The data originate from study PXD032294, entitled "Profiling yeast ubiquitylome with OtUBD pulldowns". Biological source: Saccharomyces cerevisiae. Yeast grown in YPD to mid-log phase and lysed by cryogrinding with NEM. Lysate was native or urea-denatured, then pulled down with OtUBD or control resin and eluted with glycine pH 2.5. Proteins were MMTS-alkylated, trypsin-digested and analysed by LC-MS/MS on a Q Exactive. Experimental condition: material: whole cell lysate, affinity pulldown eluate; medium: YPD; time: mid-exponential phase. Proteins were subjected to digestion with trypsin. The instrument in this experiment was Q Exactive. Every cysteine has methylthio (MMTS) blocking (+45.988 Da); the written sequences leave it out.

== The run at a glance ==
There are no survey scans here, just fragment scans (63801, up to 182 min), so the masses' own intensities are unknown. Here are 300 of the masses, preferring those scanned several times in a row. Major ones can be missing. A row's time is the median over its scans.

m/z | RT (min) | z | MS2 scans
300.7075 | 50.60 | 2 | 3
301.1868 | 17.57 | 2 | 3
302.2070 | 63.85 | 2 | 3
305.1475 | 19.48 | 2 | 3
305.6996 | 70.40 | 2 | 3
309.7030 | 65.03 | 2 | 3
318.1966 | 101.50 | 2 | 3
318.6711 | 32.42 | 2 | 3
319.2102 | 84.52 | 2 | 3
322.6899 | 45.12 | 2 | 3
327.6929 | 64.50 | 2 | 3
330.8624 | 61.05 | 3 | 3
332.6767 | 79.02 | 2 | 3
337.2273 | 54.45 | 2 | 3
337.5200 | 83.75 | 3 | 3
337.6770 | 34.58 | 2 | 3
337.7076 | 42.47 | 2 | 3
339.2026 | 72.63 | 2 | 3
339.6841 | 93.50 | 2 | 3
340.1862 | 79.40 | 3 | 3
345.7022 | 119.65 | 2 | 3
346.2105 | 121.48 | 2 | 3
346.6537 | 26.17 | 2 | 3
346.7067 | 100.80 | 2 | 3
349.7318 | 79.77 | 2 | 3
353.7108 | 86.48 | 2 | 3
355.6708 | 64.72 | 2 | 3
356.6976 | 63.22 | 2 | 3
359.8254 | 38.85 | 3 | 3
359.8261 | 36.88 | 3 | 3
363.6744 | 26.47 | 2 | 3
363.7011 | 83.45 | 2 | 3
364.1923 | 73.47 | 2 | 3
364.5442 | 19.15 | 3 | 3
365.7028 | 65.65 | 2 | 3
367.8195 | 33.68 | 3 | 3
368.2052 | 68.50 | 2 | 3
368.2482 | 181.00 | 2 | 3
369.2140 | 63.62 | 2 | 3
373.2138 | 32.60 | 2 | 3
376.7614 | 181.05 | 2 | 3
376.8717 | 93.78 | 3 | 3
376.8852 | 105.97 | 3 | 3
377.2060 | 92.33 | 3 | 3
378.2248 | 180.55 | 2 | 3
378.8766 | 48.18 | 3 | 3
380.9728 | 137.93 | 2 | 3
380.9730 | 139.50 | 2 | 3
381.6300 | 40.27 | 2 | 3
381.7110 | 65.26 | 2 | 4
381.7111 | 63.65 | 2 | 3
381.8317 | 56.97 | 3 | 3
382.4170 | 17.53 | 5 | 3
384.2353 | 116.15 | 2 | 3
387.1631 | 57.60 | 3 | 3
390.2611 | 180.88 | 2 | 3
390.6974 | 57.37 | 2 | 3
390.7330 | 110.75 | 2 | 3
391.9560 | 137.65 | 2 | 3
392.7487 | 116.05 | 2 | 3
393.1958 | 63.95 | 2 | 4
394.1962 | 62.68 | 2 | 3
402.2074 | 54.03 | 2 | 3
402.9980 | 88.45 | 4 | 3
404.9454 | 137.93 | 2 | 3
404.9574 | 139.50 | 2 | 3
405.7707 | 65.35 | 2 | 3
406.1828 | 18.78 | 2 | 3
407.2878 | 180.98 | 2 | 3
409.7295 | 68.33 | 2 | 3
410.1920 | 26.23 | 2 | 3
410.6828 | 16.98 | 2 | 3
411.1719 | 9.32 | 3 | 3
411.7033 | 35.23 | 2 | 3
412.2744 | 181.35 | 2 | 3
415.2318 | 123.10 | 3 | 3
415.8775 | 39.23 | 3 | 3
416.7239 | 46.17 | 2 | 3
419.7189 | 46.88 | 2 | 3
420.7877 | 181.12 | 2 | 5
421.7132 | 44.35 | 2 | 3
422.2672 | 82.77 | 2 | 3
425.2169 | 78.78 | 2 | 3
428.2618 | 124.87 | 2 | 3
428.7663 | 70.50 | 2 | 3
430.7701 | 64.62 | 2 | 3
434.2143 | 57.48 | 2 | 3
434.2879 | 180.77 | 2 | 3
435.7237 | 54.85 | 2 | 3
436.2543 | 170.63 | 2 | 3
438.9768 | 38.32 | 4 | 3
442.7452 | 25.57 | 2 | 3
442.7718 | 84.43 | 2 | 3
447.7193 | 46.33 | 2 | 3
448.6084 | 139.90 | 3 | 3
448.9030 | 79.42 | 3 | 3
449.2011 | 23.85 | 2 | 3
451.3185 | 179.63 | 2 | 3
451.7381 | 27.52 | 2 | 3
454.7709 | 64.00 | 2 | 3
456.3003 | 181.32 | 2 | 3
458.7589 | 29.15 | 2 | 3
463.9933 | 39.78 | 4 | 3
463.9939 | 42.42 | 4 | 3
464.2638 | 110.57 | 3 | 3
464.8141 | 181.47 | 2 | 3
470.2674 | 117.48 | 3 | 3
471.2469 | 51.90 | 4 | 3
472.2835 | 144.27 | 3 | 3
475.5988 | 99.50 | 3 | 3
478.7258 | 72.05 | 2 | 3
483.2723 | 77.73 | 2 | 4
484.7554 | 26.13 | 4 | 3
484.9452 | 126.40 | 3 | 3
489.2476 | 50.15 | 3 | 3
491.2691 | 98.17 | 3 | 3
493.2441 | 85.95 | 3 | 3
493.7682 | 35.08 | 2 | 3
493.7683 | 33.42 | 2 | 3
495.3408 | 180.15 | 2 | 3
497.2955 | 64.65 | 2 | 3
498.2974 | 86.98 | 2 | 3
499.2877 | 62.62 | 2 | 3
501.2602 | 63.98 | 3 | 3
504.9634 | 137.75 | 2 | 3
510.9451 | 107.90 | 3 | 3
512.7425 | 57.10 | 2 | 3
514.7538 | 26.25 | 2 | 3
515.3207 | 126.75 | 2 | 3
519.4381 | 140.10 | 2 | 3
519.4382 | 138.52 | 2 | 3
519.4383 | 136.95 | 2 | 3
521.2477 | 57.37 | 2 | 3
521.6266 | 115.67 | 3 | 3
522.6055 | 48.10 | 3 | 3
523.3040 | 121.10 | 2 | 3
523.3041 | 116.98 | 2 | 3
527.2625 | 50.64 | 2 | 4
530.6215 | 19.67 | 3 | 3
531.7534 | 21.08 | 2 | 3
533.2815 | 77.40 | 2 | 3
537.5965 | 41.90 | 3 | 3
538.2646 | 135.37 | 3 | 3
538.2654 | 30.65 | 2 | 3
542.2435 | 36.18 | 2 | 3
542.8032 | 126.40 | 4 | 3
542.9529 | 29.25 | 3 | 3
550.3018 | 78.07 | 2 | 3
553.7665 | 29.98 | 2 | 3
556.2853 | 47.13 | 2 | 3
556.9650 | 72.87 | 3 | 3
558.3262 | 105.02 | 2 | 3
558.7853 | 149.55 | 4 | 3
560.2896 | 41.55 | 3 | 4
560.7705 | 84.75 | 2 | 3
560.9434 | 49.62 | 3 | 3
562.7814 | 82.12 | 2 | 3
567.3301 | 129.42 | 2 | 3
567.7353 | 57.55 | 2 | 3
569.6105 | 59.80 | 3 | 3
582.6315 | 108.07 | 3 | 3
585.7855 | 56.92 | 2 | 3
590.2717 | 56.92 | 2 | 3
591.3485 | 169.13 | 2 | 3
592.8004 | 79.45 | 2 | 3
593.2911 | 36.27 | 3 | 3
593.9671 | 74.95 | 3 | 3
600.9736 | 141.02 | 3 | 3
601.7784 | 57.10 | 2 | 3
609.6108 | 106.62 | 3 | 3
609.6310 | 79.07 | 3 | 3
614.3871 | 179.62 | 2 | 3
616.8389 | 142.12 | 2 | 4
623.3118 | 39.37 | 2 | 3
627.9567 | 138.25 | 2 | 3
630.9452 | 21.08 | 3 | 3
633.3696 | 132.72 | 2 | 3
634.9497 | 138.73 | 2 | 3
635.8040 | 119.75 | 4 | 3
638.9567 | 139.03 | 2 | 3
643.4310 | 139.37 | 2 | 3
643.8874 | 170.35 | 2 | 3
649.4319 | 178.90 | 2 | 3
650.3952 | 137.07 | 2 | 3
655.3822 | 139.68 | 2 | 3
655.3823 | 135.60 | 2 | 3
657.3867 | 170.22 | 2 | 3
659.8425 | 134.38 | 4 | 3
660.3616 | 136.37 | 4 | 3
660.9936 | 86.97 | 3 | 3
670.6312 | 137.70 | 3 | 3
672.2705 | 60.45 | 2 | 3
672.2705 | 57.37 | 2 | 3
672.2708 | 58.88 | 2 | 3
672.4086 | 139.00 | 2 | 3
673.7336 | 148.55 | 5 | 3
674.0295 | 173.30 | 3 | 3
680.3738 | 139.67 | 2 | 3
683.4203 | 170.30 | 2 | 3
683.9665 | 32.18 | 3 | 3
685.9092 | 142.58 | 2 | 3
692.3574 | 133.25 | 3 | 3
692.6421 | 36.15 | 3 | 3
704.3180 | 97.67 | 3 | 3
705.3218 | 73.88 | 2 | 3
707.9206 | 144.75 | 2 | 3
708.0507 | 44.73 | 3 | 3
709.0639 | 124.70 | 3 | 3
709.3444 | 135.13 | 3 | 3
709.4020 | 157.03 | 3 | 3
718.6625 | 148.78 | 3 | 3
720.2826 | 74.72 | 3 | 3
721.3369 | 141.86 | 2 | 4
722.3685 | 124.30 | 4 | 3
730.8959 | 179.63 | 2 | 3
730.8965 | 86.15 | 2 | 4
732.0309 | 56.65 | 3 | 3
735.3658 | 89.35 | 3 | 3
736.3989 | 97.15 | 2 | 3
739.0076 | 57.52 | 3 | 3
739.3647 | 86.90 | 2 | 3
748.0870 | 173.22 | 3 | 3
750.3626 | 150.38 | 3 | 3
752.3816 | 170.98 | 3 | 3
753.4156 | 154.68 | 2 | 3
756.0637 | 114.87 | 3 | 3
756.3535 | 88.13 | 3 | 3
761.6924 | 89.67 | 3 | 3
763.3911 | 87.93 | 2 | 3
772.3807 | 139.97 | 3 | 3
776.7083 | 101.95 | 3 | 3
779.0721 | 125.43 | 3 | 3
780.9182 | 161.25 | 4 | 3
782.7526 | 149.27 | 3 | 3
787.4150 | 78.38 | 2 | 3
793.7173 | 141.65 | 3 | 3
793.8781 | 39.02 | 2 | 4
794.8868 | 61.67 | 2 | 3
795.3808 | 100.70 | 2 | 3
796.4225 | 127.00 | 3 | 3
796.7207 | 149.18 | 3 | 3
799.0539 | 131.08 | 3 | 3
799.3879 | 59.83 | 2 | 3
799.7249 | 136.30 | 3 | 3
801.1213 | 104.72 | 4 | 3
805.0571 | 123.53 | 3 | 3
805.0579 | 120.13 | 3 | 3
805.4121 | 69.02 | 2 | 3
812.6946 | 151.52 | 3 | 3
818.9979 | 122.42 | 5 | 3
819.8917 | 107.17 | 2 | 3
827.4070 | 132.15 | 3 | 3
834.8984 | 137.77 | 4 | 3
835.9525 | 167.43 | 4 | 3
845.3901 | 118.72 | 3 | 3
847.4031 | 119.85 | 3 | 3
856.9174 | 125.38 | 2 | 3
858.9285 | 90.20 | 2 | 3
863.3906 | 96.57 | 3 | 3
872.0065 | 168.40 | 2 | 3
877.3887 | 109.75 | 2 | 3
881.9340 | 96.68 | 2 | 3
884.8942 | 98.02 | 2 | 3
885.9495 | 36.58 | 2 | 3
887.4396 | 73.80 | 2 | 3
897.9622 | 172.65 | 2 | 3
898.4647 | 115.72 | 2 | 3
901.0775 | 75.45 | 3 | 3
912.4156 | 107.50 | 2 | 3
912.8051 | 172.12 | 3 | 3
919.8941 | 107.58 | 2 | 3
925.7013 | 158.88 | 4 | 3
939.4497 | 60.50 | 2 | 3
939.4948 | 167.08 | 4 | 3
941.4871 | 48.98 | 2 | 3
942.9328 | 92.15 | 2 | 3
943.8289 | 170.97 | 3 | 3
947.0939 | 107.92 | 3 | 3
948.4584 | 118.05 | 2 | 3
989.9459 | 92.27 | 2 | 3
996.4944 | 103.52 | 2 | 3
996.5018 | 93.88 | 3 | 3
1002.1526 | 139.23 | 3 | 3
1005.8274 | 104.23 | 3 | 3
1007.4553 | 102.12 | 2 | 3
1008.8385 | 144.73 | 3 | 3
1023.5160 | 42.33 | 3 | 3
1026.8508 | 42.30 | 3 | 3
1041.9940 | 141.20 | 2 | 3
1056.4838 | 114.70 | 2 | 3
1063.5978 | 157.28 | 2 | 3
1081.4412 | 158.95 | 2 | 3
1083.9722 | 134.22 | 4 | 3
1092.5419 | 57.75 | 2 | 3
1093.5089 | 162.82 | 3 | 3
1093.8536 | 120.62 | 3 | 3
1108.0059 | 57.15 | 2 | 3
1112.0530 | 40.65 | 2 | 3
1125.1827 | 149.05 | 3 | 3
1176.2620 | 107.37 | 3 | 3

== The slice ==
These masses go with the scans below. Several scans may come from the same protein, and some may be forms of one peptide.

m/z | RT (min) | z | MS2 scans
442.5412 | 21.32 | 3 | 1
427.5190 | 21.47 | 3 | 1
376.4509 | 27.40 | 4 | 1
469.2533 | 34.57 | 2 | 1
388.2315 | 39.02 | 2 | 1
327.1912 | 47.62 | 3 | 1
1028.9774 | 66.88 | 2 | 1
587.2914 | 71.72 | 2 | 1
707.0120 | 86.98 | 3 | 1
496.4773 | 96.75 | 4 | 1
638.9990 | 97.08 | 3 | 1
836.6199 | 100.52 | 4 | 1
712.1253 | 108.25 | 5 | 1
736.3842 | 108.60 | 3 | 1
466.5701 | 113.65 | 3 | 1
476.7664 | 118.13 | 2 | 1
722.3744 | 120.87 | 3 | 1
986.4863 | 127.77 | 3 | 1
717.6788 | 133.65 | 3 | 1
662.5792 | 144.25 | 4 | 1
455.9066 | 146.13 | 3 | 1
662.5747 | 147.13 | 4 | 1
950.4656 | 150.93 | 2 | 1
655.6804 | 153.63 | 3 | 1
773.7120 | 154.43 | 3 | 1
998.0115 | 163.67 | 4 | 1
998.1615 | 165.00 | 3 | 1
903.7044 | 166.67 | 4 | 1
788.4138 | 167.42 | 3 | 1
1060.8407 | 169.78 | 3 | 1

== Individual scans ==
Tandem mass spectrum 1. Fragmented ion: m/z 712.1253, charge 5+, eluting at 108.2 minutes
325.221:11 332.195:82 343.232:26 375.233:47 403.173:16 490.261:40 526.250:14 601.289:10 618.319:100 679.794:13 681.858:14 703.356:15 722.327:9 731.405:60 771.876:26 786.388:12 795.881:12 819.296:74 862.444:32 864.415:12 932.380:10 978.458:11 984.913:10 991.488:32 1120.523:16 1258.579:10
Putative IDs:
- TKLSESEQHYFNSYDHYGIHEEMLQDTVR: 90%
Ions assigned: 375.233 = y3 | 490.261 = y4 | 618.319 = y5 | 731.405 = y6 | 862.444 = y7 | 991.488 = y8 | 1120.523 = y9 | 795.881 = y13^2 | 864.415 = y14^2 | 343.232 = b3 | 601.289 = y5-17 | 325.221 = b3-18

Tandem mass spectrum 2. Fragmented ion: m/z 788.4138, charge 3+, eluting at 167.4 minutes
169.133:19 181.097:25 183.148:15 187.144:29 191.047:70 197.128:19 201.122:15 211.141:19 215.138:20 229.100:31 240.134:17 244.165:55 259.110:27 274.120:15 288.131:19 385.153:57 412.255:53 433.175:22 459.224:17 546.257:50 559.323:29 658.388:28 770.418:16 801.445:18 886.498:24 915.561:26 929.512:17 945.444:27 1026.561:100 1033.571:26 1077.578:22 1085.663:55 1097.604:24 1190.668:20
Putative IDs:
- RQDM[Oxidation]INGIVTWFDIVFPAPK: 90%
Ions assigned: 244.165 = y2 | 412.255 = y4 | 559.323 = y5 | 658.388 = y6 | 886.498 = y8 | 1033.571 = y9 | 274.120 = b4^2

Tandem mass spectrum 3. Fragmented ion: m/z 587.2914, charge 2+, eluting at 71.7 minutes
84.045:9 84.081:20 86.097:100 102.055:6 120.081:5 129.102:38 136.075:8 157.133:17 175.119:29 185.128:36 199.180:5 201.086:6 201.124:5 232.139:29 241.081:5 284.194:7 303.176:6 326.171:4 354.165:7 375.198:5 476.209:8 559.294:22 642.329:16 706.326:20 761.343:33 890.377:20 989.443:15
Putative IDs:
- IAVEGLDEN[Deamidated]GR: 98%
Ions assigned: 175.119 = y1 | 232.139 = y2 | 476.209 = y4 | 761.343 = y7 | 890.377 = y8 | 989.443 = y9 | 185.128 = b2 | 284.194 = b3 | 157.133 = a2 | 84.045 = imm E-18 | 86.097 = imm L/I | 102.055 = imm E

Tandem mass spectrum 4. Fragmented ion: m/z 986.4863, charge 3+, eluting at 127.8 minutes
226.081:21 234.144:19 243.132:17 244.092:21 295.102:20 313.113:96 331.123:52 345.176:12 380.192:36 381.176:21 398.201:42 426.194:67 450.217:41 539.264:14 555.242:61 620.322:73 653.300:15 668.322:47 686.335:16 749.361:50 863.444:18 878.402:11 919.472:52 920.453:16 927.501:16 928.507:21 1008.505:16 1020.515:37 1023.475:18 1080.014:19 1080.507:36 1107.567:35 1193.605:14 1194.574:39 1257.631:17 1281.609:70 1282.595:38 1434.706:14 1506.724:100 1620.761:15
Putative IDs:
- ENSIELINSISHNPQSSSTGLEGLSESK: 99%
Ions assigned: 234.144 = y2 | 450.217 = y4 | 620.322 = y6 | 749.361 = y7 | 919.472 = y9 | 1020.515 = y10 | 1194.574 = y12 | 1281.609 = y13 | 1506.724 = y15 | 1620.761 = y16 | 1080.014 = y21^2 | 244.092 = b2 | 331.123 = b3 | 686.335 = b6 | 345.176 = y3-18 | 226.081 = b2-18 | 313.113 = b3-18 | 426.194 = b4-18 | 555.242 = b5-18 | 668.322 = b6-18 | 243.132 = int. IE | 1080.507 = y21^2 iso1

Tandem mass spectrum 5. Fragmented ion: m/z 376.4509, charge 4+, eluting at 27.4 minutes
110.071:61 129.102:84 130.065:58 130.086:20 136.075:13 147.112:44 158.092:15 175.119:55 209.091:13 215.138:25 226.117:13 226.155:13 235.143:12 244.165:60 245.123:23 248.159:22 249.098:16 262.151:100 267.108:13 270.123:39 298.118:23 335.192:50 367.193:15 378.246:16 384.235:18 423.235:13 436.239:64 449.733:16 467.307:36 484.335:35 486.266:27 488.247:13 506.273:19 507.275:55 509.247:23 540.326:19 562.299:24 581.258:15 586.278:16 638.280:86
Putative IDs:
- LEHHRPQTEISR: 90%
Ions assigned: 175.119 = y1 | 262.151 = y2 | 367.193 = y6^2 | 562.299 = y9^2 | 449.733 = b7^2 | 158.092 = y1-17 | 245.123 = y2-17 | 486.266 = y4-18 | 215.138 = a2 | 110.071 = imm H

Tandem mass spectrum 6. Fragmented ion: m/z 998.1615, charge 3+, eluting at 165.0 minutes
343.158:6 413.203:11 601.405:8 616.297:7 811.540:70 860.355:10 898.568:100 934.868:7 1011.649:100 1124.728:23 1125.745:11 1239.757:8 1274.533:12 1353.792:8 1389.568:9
Putative IDs:
- KKDEDEDEDGIDYSNDILSPLSLLLR: 90%
Ions assigned: 601.405 = y5 | 811.540 = y7 | 898.568 = y8 | 1011.649 = y9 | 1124.728 = y10 | 1239.757 = y11 | 1353.792 = y12 | 616.297 = b5 | 860.355 = b7 | 1274.533 = b11 | 1389.568 = b12 | 934.868 = b16^2 | 343.158 = int. NDI

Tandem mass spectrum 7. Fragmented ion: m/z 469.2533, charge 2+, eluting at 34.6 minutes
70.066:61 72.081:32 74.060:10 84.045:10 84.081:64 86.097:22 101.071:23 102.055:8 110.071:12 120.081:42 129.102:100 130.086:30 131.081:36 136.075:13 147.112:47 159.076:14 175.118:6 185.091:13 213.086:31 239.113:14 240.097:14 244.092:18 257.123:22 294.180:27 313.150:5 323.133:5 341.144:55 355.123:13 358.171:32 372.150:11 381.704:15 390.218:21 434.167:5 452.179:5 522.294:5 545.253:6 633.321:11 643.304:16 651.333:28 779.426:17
Putative IDs:
- SAKEEVFK: 99%
Ions assigned: 147.112 = y1 | 294.180 = y2 | 522.294 = y4 | 651.333 = y5 | 779.426 = y6 | 390.218 = y6^2 | 159.076 = b2 | 545.253 = b5 | 129.102 = y1-18 | 130.086 = y1-17 | 633.321 = y5-18 | 381.704 = y6-17^2 | 131.081 = a2 | 72.081 = imm V | 84.045 = imm E-18 | 84.081 = imm K-17 | 102.055 = imm E | 120.081 = imm F

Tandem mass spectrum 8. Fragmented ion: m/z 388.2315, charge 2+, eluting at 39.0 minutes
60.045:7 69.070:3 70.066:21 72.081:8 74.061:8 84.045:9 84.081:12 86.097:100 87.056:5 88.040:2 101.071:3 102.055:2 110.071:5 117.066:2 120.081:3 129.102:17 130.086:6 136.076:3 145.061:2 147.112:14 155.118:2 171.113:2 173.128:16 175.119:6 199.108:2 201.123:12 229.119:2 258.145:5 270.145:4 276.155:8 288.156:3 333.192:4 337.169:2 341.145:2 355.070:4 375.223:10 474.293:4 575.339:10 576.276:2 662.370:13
Putative IDs:
- LSTVVEK: 99%
Ions assigned: 147.112 = y1 | 276.155 = y2 | 375.223 = y3 | 474.293 = y4 | 575.339 = y5 | 662.370 = y6 | 201.123 = b2 | 129.102 = y1-18 | 130.086 = y1-17 | 258.145 = y2-18 | 173.128 = a2 | 229.119 = int. VE | 270.145 = int. STV-18 | 288.156 = int. STV | 60.045 = imm S | 72.081 = imm V | 74.061 = imm T | 84.045 = imm E-18 | 84.081 = imm K-17 | 86.097 = imm L/I | 102.055 = imm E

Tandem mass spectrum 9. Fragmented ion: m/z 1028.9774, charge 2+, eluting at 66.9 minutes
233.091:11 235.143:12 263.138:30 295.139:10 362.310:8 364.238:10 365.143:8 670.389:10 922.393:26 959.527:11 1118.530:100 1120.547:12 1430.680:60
Putative IDs:
- YVSYNPSQPVTENTSNEK: 60%
- another sequence or form: 40%
Ions assigned: 922.393 = y8 | 1118.530 = y10 | 1430.680 = y13 | 263.138 = b2 | 235.143 = a2 | 365.143 = int. SYN

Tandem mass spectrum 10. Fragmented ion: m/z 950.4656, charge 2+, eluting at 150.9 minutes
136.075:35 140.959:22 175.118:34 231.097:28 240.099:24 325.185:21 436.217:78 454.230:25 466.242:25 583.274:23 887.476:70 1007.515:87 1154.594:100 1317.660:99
Putative IDs:
- [Gln->pyro-Glu]-QQITEYFNTNIVQYR: 99%
Ions assigned: 175.118 = y1 | 466.242 = y3 | 1154.594 = y9 | 1317.660 = y10 | 240.099 = b2 | 454.230 = b4 | 583.274 = b5 | 436.217 = b4-18 | 325.185 = a3 | 231.097 = int. TE | 136.075 = imm Y

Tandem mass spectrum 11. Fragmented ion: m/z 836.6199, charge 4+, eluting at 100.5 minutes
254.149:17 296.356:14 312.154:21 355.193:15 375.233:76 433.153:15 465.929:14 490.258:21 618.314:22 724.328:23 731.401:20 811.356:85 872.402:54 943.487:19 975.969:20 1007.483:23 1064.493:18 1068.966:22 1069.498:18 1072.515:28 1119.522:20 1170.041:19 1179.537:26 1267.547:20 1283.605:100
Compared with scan 1, this peptide measures about 213.14 Da lighter. The peaks in common include that scan's y3, y4, y5 and y6.
Putative IDs:
- LSESEQHYFNSYDHYGIHEEM[Oxidation]LQDTVR: 90%
Ions assigned: 375.233 = y3 | 490.258 = y4 | 618.314 = y5 | 731.401 = y6 | 1007.483 = y8 | 872.402 = y14^2 | 811.356 = b7 | 1072.515 = y9-64 | 312.154 = b3-18 | 433.153 = int. SESE

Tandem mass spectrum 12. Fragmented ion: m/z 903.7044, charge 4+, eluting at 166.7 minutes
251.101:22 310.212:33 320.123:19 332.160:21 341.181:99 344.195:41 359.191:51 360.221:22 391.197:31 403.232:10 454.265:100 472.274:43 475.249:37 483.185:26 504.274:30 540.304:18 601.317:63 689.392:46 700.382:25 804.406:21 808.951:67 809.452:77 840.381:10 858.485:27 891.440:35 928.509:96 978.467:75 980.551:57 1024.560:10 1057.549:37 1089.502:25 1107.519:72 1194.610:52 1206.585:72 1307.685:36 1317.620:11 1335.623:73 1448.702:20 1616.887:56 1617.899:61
Putative IDs:
- LNYWQDVYGFDYSPFVPLVLHEPIVDTVER with an M+1 precursor: 90%
Ions assigned: 403.232 = y3 | 504.274 = y4 | 928.509 = y8 | 1057.549 = y9 | 1194.610 = y10 | 1307.685 = y11 | 1616.887 = y14 | 808.951 = y14^2 | 858.485 = y15^2 | 980.551 = y17^2 | 391.197 = b3 | 310.212 = int. VPL | 320.123 = int. GFD | 332.160 = int. SPF | 344.195 = int. PFV | 483.185 = int. YGFD | 689.392 = int. PLVLHE | 809.452 = y14^2 iso1 | 1617.899 = y14 iso1

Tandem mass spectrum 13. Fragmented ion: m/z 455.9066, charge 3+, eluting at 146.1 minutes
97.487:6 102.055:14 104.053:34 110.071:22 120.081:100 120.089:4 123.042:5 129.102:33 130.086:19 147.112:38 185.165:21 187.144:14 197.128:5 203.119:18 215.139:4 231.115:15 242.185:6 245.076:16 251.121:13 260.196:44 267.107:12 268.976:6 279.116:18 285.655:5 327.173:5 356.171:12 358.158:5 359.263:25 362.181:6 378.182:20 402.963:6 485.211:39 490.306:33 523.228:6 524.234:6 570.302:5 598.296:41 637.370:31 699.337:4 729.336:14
Putative IDs:
- AFHELMFMVLK: 99%
Ions assigned: 147.112 = y1 | 260.196 = y2 | 359.263 = y3 | 490.306 = y4 | 637.370 = y5 | 356.171 = b3 | 485.211 = b4 | 598.296 = b5 | 729.336 = b6 | 129.102 = y1-18 | 130.086 = y1-17 | 242.185 = y2-18 | 570.302 = a5 | 203.119 = int. MV-28 | 231.115 = int. MV | 251.121 = int. MF-28 | 267.107 = int. HE | 279.116 = int. MF | 378.182 = int. FMV | 102.055 = imm E | 104.053 = imm M | 110.071 = imm H | 120.081 = imm F

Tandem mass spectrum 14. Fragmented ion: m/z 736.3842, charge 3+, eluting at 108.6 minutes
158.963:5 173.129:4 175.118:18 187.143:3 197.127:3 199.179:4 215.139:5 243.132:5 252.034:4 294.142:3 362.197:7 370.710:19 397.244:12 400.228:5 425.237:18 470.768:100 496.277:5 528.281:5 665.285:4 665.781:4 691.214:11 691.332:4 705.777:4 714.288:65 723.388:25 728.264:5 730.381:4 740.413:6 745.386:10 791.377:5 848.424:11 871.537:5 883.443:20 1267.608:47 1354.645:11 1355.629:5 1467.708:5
Putative IDs:
- [Gln->pyro-Glu]-QSLIAIEREEDSIPSRPQR: 90%
Ions assigned: 175.118 = y1 | 400.228 = y3 | 740.413 = y6 | 370.710 = y6^2 | 470.768 = y8^2 | 528.281 = y9^2 | 425.237 = b4 | 496.277 = b5 | 1267.608 = b11 | 1354.645 = b12 | 723.388 = y6-17 | 362.197 = y6-17^2 | 791.377 = y13-17^2 | 883.443 = y15-17^2 | 294.142 = b3-18 | 397.244 = a4 | 730.381 = p-18^3 | 215.139 = int. IE-28 | 243.132 = int. IE

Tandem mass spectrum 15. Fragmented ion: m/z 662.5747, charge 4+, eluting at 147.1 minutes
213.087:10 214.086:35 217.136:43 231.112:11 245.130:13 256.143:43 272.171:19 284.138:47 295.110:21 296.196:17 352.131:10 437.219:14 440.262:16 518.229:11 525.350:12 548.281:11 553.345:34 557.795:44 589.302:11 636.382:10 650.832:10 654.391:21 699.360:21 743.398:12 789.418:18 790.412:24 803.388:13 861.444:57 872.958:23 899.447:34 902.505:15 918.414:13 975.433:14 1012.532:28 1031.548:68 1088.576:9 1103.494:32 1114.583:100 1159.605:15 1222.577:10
Putative IDs:
- SRPVITCN[Deamidated]GQFPWPDITVNKGDR: 99%
Ions assigned: 589.302 = y5 | 789.418 = y7 | 902.505 = y8 | 1114.583 = y10 | 557.795 = y10^2 | 650.832 = y11^2 | 699.360 = y12^2 | 440.262 = b4 | 553.345 = b5 | 654.391 = b6 | 803.388 = b7 | 918.414 = b8 | 975.433 = b9 | 1103.494 = b10 | 636.382 = b6-18 | 525.350 = a5

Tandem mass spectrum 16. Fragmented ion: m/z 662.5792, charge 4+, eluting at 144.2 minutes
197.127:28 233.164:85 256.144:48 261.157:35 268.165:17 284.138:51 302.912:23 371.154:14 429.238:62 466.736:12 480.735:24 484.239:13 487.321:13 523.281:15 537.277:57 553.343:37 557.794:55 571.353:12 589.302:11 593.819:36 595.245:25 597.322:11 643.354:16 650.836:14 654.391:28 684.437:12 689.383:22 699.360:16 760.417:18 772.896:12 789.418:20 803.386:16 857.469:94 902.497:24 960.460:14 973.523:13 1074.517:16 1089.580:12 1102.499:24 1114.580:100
Putative IDs:
- SRPVITCNGQFPWPDITVNKGDR with an M+1 precursor: 90%
Ions assigned: 589.302 = y5 | 789.418 = y7 | 902.497 = y8 | 1114.580 = y10 | 557.794 = y10^2 | 650.836 = y11^2 | 699.360 = y12^2 | 772.896 = y13^2 | 553.343 = b5 | 654.391 = b6 | 803.386 = b7 | 1102.499 = b10 | 1074.517 = a10

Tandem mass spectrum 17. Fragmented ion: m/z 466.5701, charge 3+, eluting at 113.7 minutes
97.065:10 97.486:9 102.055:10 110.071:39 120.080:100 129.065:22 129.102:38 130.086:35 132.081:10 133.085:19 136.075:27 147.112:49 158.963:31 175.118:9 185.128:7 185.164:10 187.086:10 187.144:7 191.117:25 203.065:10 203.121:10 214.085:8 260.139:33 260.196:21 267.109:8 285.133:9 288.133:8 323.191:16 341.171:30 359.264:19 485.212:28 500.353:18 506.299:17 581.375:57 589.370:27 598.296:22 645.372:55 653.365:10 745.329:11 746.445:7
Compared with scan 13, this peptide measures about 31.99 Da heavier. Shared peaks include that scan's b4, b5, y1, y2 and y3.
Putative IDs:
- AFHELM[Oxidation]FM[Oxidation]VLK: 99%
Ions assigned: 147.112 = y1 | 260.196 = y2 | 359.264 = y3 | 506.299 = y4 | 653.365 = y5 | 485.212 = b4 | 598.296 = b5 | 745.329 = b6 | 129.102 = y1-18 | 130.086 = y1-17 | 589.370 = y5-64 | 191.117 = a2 | 267.109 = int. HE | 285.133 = int. FH | 102.055 = imm E | 110.071 = imm H | 120.080 = imm F

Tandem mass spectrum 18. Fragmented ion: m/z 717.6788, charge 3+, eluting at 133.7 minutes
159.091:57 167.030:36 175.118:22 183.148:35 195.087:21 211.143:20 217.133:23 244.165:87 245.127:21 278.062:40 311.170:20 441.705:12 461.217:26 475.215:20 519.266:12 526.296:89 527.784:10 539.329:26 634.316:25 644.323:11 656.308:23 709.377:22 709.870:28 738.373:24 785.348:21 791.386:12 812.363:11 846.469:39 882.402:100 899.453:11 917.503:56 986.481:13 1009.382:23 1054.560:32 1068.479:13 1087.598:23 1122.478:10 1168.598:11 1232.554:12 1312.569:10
Putative IDs:
- SAKEEVFKDMSVETFFEK: 75%
- another sequence or form: 25%
Ions assigned: 899.453 = y7 | 986.481 = y8 | 1232.554 = y10 | 644.323 = b6 | 791.386 = b7
Apparently also in the isolation window: CQWSTWEDWPEGAESHR (3+), giving 175.118 = y1 | 278.062 = b2 | 656.308 = y6 | 785.348 = y7 | 882.402 = y8 | 1068.479 = y9

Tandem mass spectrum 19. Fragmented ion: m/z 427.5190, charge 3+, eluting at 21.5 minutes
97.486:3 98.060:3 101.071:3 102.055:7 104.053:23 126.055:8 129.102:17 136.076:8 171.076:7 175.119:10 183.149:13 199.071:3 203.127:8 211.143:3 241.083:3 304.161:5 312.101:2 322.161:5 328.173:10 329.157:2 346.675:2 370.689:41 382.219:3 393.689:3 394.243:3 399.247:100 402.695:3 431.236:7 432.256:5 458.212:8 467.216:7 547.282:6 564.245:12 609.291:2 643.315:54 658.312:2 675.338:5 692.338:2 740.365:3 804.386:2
Putative IDs:
- ESMEEQDKER: 99%
Ions assigned: 175.119 = y1 | 304.161 = y2 | 432.256 = y3 | 547.282 = y4 | 675.338 = y5 | 804.386 = y6 | 402.695 = y6^2 | 467.216 = y7^2 | 658.312 = y5-17 | 393.689 = y6-18^2 | 458.212 = y7-18^2 | 199.071 = b2-18 | 102.055 = a1 | 101.071 = imm Q | 104.053 = imm M

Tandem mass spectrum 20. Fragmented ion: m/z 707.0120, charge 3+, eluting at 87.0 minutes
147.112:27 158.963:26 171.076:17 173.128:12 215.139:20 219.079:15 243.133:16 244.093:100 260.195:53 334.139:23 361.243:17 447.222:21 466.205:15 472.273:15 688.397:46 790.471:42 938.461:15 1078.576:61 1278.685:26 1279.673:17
Putative IDs:
- GADMNDVHSISSNSTLQTIK with an M+1 precursor: 90%
Ions assigned: 147.112 = y1 | 260.195 = y2 | 361.243 = y3 | 790.471 = y7 | 1078.576 = y10 | 1278.685 = y12 | 244.093 = b3 | 472.273 = y4-17 | 215.139 = int. TL | 466.205 = int. NDVH

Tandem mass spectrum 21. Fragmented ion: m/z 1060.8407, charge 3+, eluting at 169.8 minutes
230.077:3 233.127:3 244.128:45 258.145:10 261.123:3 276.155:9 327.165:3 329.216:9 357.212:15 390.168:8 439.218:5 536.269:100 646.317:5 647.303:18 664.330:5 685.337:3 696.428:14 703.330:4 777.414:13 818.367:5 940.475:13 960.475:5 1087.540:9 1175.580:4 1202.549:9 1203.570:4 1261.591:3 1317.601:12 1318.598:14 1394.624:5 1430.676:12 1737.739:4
Putative IDs:
- TAALPTQNYVDSIDNFLDDFYLQPYEK: 99%
Ions assigned: 276.155 = y2 | 439.218 = y3 | 536.269 = y4 | 664.330 = y5 | 777.414 = y6 | 940.475 = y7 | 1087.540 = y8 | 1317.601 = y10 | 1430.676 = y11 | 244.128 = b3 | 357.212 = b4 | 960.475 = b9 | 1261.591 = b12 | 258.145 = y2-18 | 646.317 = y5-18 | 647.303 = y5-17 | 329.216 = a4 | 230.077 = int. DN | 233.127 = int. PY-28 | 261.123 = int. PY | 327.165 = int. PTQ | 390.168 = int. PYE | 1318.598 = y10 iso1

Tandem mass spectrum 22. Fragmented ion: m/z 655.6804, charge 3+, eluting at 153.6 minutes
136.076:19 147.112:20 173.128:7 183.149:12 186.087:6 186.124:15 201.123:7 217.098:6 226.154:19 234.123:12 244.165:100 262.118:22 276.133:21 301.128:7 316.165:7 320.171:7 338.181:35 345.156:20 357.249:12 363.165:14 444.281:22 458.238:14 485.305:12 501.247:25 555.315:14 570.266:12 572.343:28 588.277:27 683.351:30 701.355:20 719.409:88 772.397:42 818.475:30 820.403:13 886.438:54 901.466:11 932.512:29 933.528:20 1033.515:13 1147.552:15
Putative IDs:
- SIHYSLANFNVFQSLPK: 99%
Ions assigned: 147.112 = y1 | 244.165 = y2 | 357.249 = y3 | 444.281 = y4 | 572.343 = y5 | 719.409 = y6 | 818.475 = y7 | 932.512 = y8 | 201.123 = b2 | 338.181 = b3 | 501.247 = b4 | 588.277 = b5 | 701.355 = b6 | 772.397 = b7 | 886.438 = b8 | 1033.515 = b9 | 1147.552 = b10 | 226.154 = y2-18 | 555.315 = y5-17 | 320.171 = b3-18 | 570.266 = b5-18 | 683.351 = b6-18 | 173.128 = a2 | 186.087 = int. AN | 234.123 = int. NF-28 | 262.118 = int. NF | 276.133 = int. FQ | 301.128 = int. HY | 345.156 = int. FQS-18 | 363.165 = int. FQS | 136.076 = imm Y

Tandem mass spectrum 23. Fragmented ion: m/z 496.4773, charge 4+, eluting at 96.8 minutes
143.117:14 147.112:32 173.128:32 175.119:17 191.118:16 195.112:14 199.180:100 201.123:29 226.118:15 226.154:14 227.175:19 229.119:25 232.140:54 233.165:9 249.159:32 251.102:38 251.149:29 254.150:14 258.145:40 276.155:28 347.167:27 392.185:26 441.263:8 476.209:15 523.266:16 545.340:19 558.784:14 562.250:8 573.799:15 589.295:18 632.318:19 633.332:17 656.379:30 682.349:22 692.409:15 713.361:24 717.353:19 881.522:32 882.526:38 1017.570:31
Putative IDs:
- CSIHLAGLEDSQ[Deamidated]YKDEK: 20%
- CSIHLAGLEDSQYKDEK with an M+1 precursor: 10%
- another sequence or form: 70%
Ions assigned (first sequence): 147.112 = y1 | 276.155 = y2 | 682.349 = y5 | 258.145 = y2-18

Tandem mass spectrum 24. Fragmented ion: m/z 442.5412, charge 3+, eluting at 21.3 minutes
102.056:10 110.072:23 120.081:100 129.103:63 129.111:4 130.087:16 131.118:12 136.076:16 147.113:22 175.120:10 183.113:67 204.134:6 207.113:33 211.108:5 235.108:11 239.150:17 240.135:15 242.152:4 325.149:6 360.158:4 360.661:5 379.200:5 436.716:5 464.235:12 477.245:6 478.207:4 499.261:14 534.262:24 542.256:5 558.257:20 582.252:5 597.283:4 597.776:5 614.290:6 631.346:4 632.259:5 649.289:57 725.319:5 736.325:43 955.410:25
Putative IDs:
- [Gln->pyro-Glu]-QVNEDRHSTEK: 99%
Ions assigned: 147.113 = y1 | 464.235 = y4 | 379.200 = y6^2 | 436.716 = y7^2 | 558.257 = y9^2 | 211.108 = b2 | 325.149 = b3 | 725.319 = b6 | 129.103 = y1-18 | 130.087 = y1-17 | 183.113 = a2 | 102.056 = imm E | 110.072 = imm H

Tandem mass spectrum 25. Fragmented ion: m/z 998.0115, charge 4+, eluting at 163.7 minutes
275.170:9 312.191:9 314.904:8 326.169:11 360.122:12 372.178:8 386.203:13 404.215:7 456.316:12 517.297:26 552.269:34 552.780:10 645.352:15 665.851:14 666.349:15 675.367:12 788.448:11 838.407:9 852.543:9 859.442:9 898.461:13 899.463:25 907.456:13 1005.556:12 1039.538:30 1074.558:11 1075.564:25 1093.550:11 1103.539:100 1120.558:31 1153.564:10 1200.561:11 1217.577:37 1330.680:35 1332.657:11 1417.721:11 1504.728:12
Putative IDs:
- IAPITSDEN[Deamidated]LHLPLPLDASIEEISSLNPM[Oxidation]DVQLEQK with an M+2 precursor: 65%
- IAPITSDENLHLPLPLDASIEEISSLNPM[Oxidation]DVQLEQK with an M+3 precursor: 25%
Ions assigned (first sequence): 275.170 = y2 | 404.215 = y3 | 517.297 = y4 | 645.352 = y5 | 859.442 = y7 | 1103.539 = y9 | 552.269 = y9^2 | 1217.577 = y10 | 1330.680 = y11 | 1417.721 = y12 | 1504.728 = y13 | 386.203 = y3-18 | 1039.538 = y9-64 | 1200.561 = y10-17 | 1332.657 = y24-18^2 | 312.191 = int. PIT | 326.169 = int. PLD | 360.122 = int. PM[Oxidation]D | 372.178 = int. IEE

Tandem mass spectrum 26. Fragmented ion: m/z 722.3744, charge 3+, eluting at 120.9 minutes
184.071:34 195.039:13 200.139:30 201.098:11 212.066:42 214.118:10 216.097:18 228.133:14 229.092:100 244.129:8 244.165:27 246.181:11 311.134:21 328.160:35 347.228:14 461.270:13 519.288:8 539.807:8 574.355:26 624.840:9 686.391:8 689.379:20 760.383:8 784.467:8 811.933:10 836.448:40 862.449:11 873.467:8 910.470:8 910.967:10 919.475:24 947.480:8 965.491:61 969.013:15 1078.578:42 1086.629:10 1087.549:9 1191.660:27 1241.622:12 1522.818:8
Putative IDs:
- NNVNTTSDKLIEFDLNTVK: 99%
Ions assigned: 246.181 = y2 | 347.228 = y3 | 461.270 = y4 | 574.355 = y5 | 689.379 = y6 | 836.448 = y7 | 965.491 = y8 | 1078.578 = y9 | 1191.660 = y10 | 811.933 = y14^2 | 862.449 = y15^2 | 919.475 = y16^2 | 969.013 = y17^2 | 229.092 = b2 | 328.160 = b3 | 947.480 = y8-18 | 910.470 = y16-18^2 | 910.967 = y16-17^2 | 212.066 = b2-17 | 311.134 = b3-17 | 201.098 = a2 | 200.139 = int. LN-28 | 214.118 = int. NV | 216.097 = int. NT | 228.133 = int. LN | 244.129 = int. DK

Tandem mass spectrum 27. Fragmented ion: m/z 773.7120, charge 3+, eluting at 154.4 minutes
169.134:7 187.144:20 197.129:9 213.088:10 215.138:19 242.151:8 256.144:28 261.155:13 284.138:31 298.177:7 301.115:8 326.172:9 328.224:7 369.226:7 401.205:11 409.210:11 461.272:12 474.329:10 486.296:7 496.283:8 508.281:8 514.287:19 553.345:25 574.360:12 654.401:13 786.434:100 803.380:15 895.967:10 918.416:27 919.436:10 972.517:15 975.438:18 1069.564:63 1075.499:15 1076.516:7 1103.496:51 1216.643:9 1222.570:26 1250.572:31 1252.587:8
Compared with scan 15, the neutral mass is about 328.16 Da lighter. Recurring here: that scan's b5, b6, b7, b8, b9 and b10. Moved by the same mass: that scan's y5 to 261.155 (y2 here), y7 to 461.272 (y4 here), y8 to 574.360 (y5 here), y10 to 786.434 (y7 here).
Putative IDs:
- SRPVITCN[Deamidated]GQFPWPDITVNK: 99%
Ions assigned: 261.155 = y2 | 461.272 = y4 | 574.360 = y5 | 786.434 = y7 | 972.517 = y8 | 1069.564 = y9 | 1216.643 = y10 | 553.345 = b5 | 654.401 = b6 | 803.380 = b7 | 918.416 = b8 | 975.438 = b9 | 1103.496 = b10 | 1250.572 = b11 | 1075.499 = a10 | 1222.570 = a11 | 169.134 = int. PV-28 | 187.144 = int. IT-28 | 197.129 = int. PV | 213.088 = int. PD | 215.138 = int. IT | 256.144 = int. PW-28 | 284.138 = int. PW | 301.115 = int. N[Deamidated]GQ | 326.172 = int. PDI

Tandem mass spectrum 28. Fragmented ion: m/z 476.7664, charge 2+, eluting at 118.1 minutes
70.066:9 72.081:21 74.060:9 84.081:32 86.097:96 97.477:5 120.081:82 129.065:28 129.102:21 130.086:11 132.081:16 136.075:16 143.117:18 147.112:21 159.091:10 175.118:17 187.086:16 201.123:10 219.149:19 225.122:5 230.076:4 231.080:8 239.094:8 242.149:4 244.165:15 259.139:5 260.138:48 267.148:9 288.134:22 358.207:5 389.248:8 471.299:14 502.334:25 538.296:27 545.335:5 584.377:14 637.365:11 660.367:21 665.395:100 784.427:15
Putative IDs:
- TWYLLTR: 99%
Ions assigned: 175.118 = y1 | 389.248 = y3 | 502.334 = y4 | 665.395 = y5 | 288.134 = b2 | 259.139 = y2-17 | 74.060 = a1 | 260.138 = a2 | 86.097 = imm L/I | 136.075 = imm Y | 159.091 = imm W

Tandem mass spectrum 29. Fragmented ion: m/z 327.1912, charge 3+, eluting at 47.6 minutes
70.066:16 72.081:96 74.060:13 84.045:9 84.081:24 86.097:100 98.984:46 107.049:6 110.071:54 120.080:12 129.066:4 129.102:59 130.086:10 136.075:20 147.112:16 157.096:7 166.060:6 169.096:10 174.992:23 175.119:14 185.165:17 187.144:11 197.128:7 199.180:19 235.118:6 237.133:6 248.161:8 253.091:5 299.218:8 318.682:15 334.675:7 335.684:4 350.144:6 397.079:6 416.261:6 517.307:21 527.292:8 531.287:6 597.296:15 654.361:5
Putative IDs:
- GVILPHDTK: 90%
Ions assigned: 147.112 = y1 | 74.060 = y1^2 | 248.161 = y2 | 597.296 = y5 | 157.096 = b2 | 130.086 = y1-17 | 129.102 = a2 | 235.118 = int. PH | 253.091 = int. HD | 350.144 = int. PHD | 70.066 = imm P | 72.081 = imm V | 84.081 = imm K-17 | 86.097 = imm L/I | 110.071 = imm H

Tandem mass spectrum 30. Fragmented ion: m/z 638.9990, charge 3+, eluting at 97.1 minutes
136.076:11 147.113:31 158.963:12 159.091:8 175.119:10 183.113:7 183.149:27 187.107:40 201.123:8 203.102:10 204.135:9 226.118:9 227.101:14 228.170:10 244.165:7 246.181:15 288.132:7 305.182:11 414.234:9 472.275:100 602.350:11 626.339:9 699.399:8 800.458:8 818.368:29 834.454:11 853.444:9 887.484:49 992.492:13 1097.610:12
Putative IDs:
- VKDAMN[Deamidated]GTPLSTNIPEVK: 90%
Ions assigned: 147.113 = y1 | 246.181 = y2 | 472.275 = y4 | 699.399 = y6 | 800.458 = y7 | 887.484 = y8 | 1097.610 = y10 | 228.170 = b2 | 414.234 = b4 | 818.368 = b8 | 183.113 = int. LS-18 | 201.123 = int. LS | 227.101 = int. PE

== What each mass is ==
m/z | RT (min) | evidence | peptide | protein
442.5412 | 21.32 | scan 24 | [Gln->pyro-Glu]-QVNEDRHSTEK | FET3
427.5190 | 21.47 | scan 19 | ESMEEQDKER | NOC2
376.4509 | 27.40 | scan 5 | LEHHRPQTEISR | STT4
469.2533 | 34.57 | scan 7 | SAKEEVFK | NOC2
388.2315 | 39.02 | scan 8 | LSTVVEK | NOC2
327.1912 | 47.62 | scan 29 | GVILPHDTK | MGR1
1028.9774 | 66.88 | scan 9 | YVSYNPSQPVTENTSNEK (uncertain) | BUD3, if the peptide is right
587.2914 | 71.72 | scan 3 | IAVEGLDEN[Deamidated]GR | FMP42
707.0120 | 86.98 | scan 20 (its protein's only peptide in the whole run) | GADMNDVHSISSNSTLQTIK with an M+1 precursor | YNL095C (rests on one peptide)
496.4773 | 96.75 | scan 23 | CSIHLAGLEDSQ[Deamidated]YKDEK (only a guess) | HMT1, if the peptide is right
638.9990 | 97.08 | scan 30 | VKDAMN[Deamidated]GTPLSTNIPEVK | MGR1
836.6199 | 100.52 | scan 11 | LSESEQHYFNSYDHYGIHEEM[Oxidation]LQDTVR | HMT1
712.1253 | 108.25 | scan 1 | TKLSESEQHYFNSYDHYGIHEEMLQDTVR | HMT1
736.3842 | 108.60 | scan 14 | [Gln->pyro-Glu]-QSLIAIEREEDSIPSRPQR | FMP42
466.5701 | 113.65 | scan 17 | AFHELM[Oxidation]FM[Oxidation]VLK | NOC2
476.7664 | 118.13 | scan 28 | TWYLLTR | BCH1
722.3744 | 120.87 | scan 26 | NNVNTTSDKLIEFDLNTVK | HMT1
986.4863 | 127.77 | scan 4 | ENSIELINSISHNPQSSSTGLEGLSESK | MGR1
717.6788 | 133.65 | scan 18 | SAKEEVFKDMSVETFFEK (uncertain) | NOC2, if the peptide is right
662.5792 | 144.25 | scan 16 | SRPVITCNGQFPWPDITVNKGDR with an M+1 precursor | FET3
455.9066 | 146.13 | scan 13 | AFHELMFMVLK | NOC2
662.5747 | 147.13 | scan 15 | SRPVITCN[Deamidated]GQFPWPDITVNKGDR | FET3
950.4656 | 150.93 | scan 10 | [Gln->pyro-Glu]-QQITEYFNTNIVQYR | STT4
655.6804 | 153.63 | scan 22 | SIHYSLANFNVFQSLPK | RSC9
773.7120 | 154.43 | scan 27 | SRPVITCN[Deamidated]GQFPWPDITVNK | FET3
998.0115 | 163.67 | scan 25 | IAPITSDEN[Deamidated]LHLPLPLDASIEEISSLNPM[Oxidation]DVQLEQK with an M+2 precursor (uncertain) | BCH1
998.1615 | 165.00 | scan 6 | KKDEDEDEDGIDYSNDILSPLSLLLR | APL4
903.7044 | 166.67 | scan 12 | LNYWQDVYGFDYSPFVPLVLHEPIVDTVER with an M+1 precursor | HMT1
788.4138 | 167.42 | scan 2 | RQDM[Oxidation]INGIVTWFDIVFPAPK | HMT1
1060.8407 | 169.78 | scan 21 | TAALPTQNYVDSIDNFLDDFYLQPYEK | FET3

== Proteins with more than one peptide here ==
- Scans 1, 2, 11, 12 and 26: 5 peptides of Protein arginine N-methyltransferase 1 (HMT1, P38074). These scans cover residues 14-42, 183-231 and 247-266 of its 348 residues. Scan 23 may belong here too.
- Scans 3 and 14: 2 peptides of Protein FMP42 (FMP42, Q04991). These scans cover residues 220-230 and 248-266 of its 504 residues.
- Scans 4, 29 and 30: 3 peptides of Mitochondrial inner membrane i-AAA protease supercomplex subunit MGR1 (MGR1, P25573). These scans cover residues 211-228, 283-310 and 346-354 of its 417 residues.
- Scans 5 and 10: 2 peptides of Phosphatidylinositol 4-kinase STT4 (STT4, P37297). These scans cover residues 649-660 and 765-779 of its 1900 residues.
- Scans 7, 8, 13, 17 and 19: 4 peptides of Nucleolar complex protein 2 (NOC2, P39744). These scans cover residues 60-67, 230-240, 611-617 and 676-685 of its 710 residues. Scan 18 may belong here too.
- Scans 15, 16, 21, 24 and 27: 4 peptides of Iron transport multicopper oxidase FET3 (FET3, P38993). These scans cover residues 42-64, 302-328 and 615-625 of its 636 residues.
- Scans 25 and 28: 2 peptides of Protein BCH1 (BCH1, Q05029). These scans cover residues 386-392 and 424-459 of its 724 residues.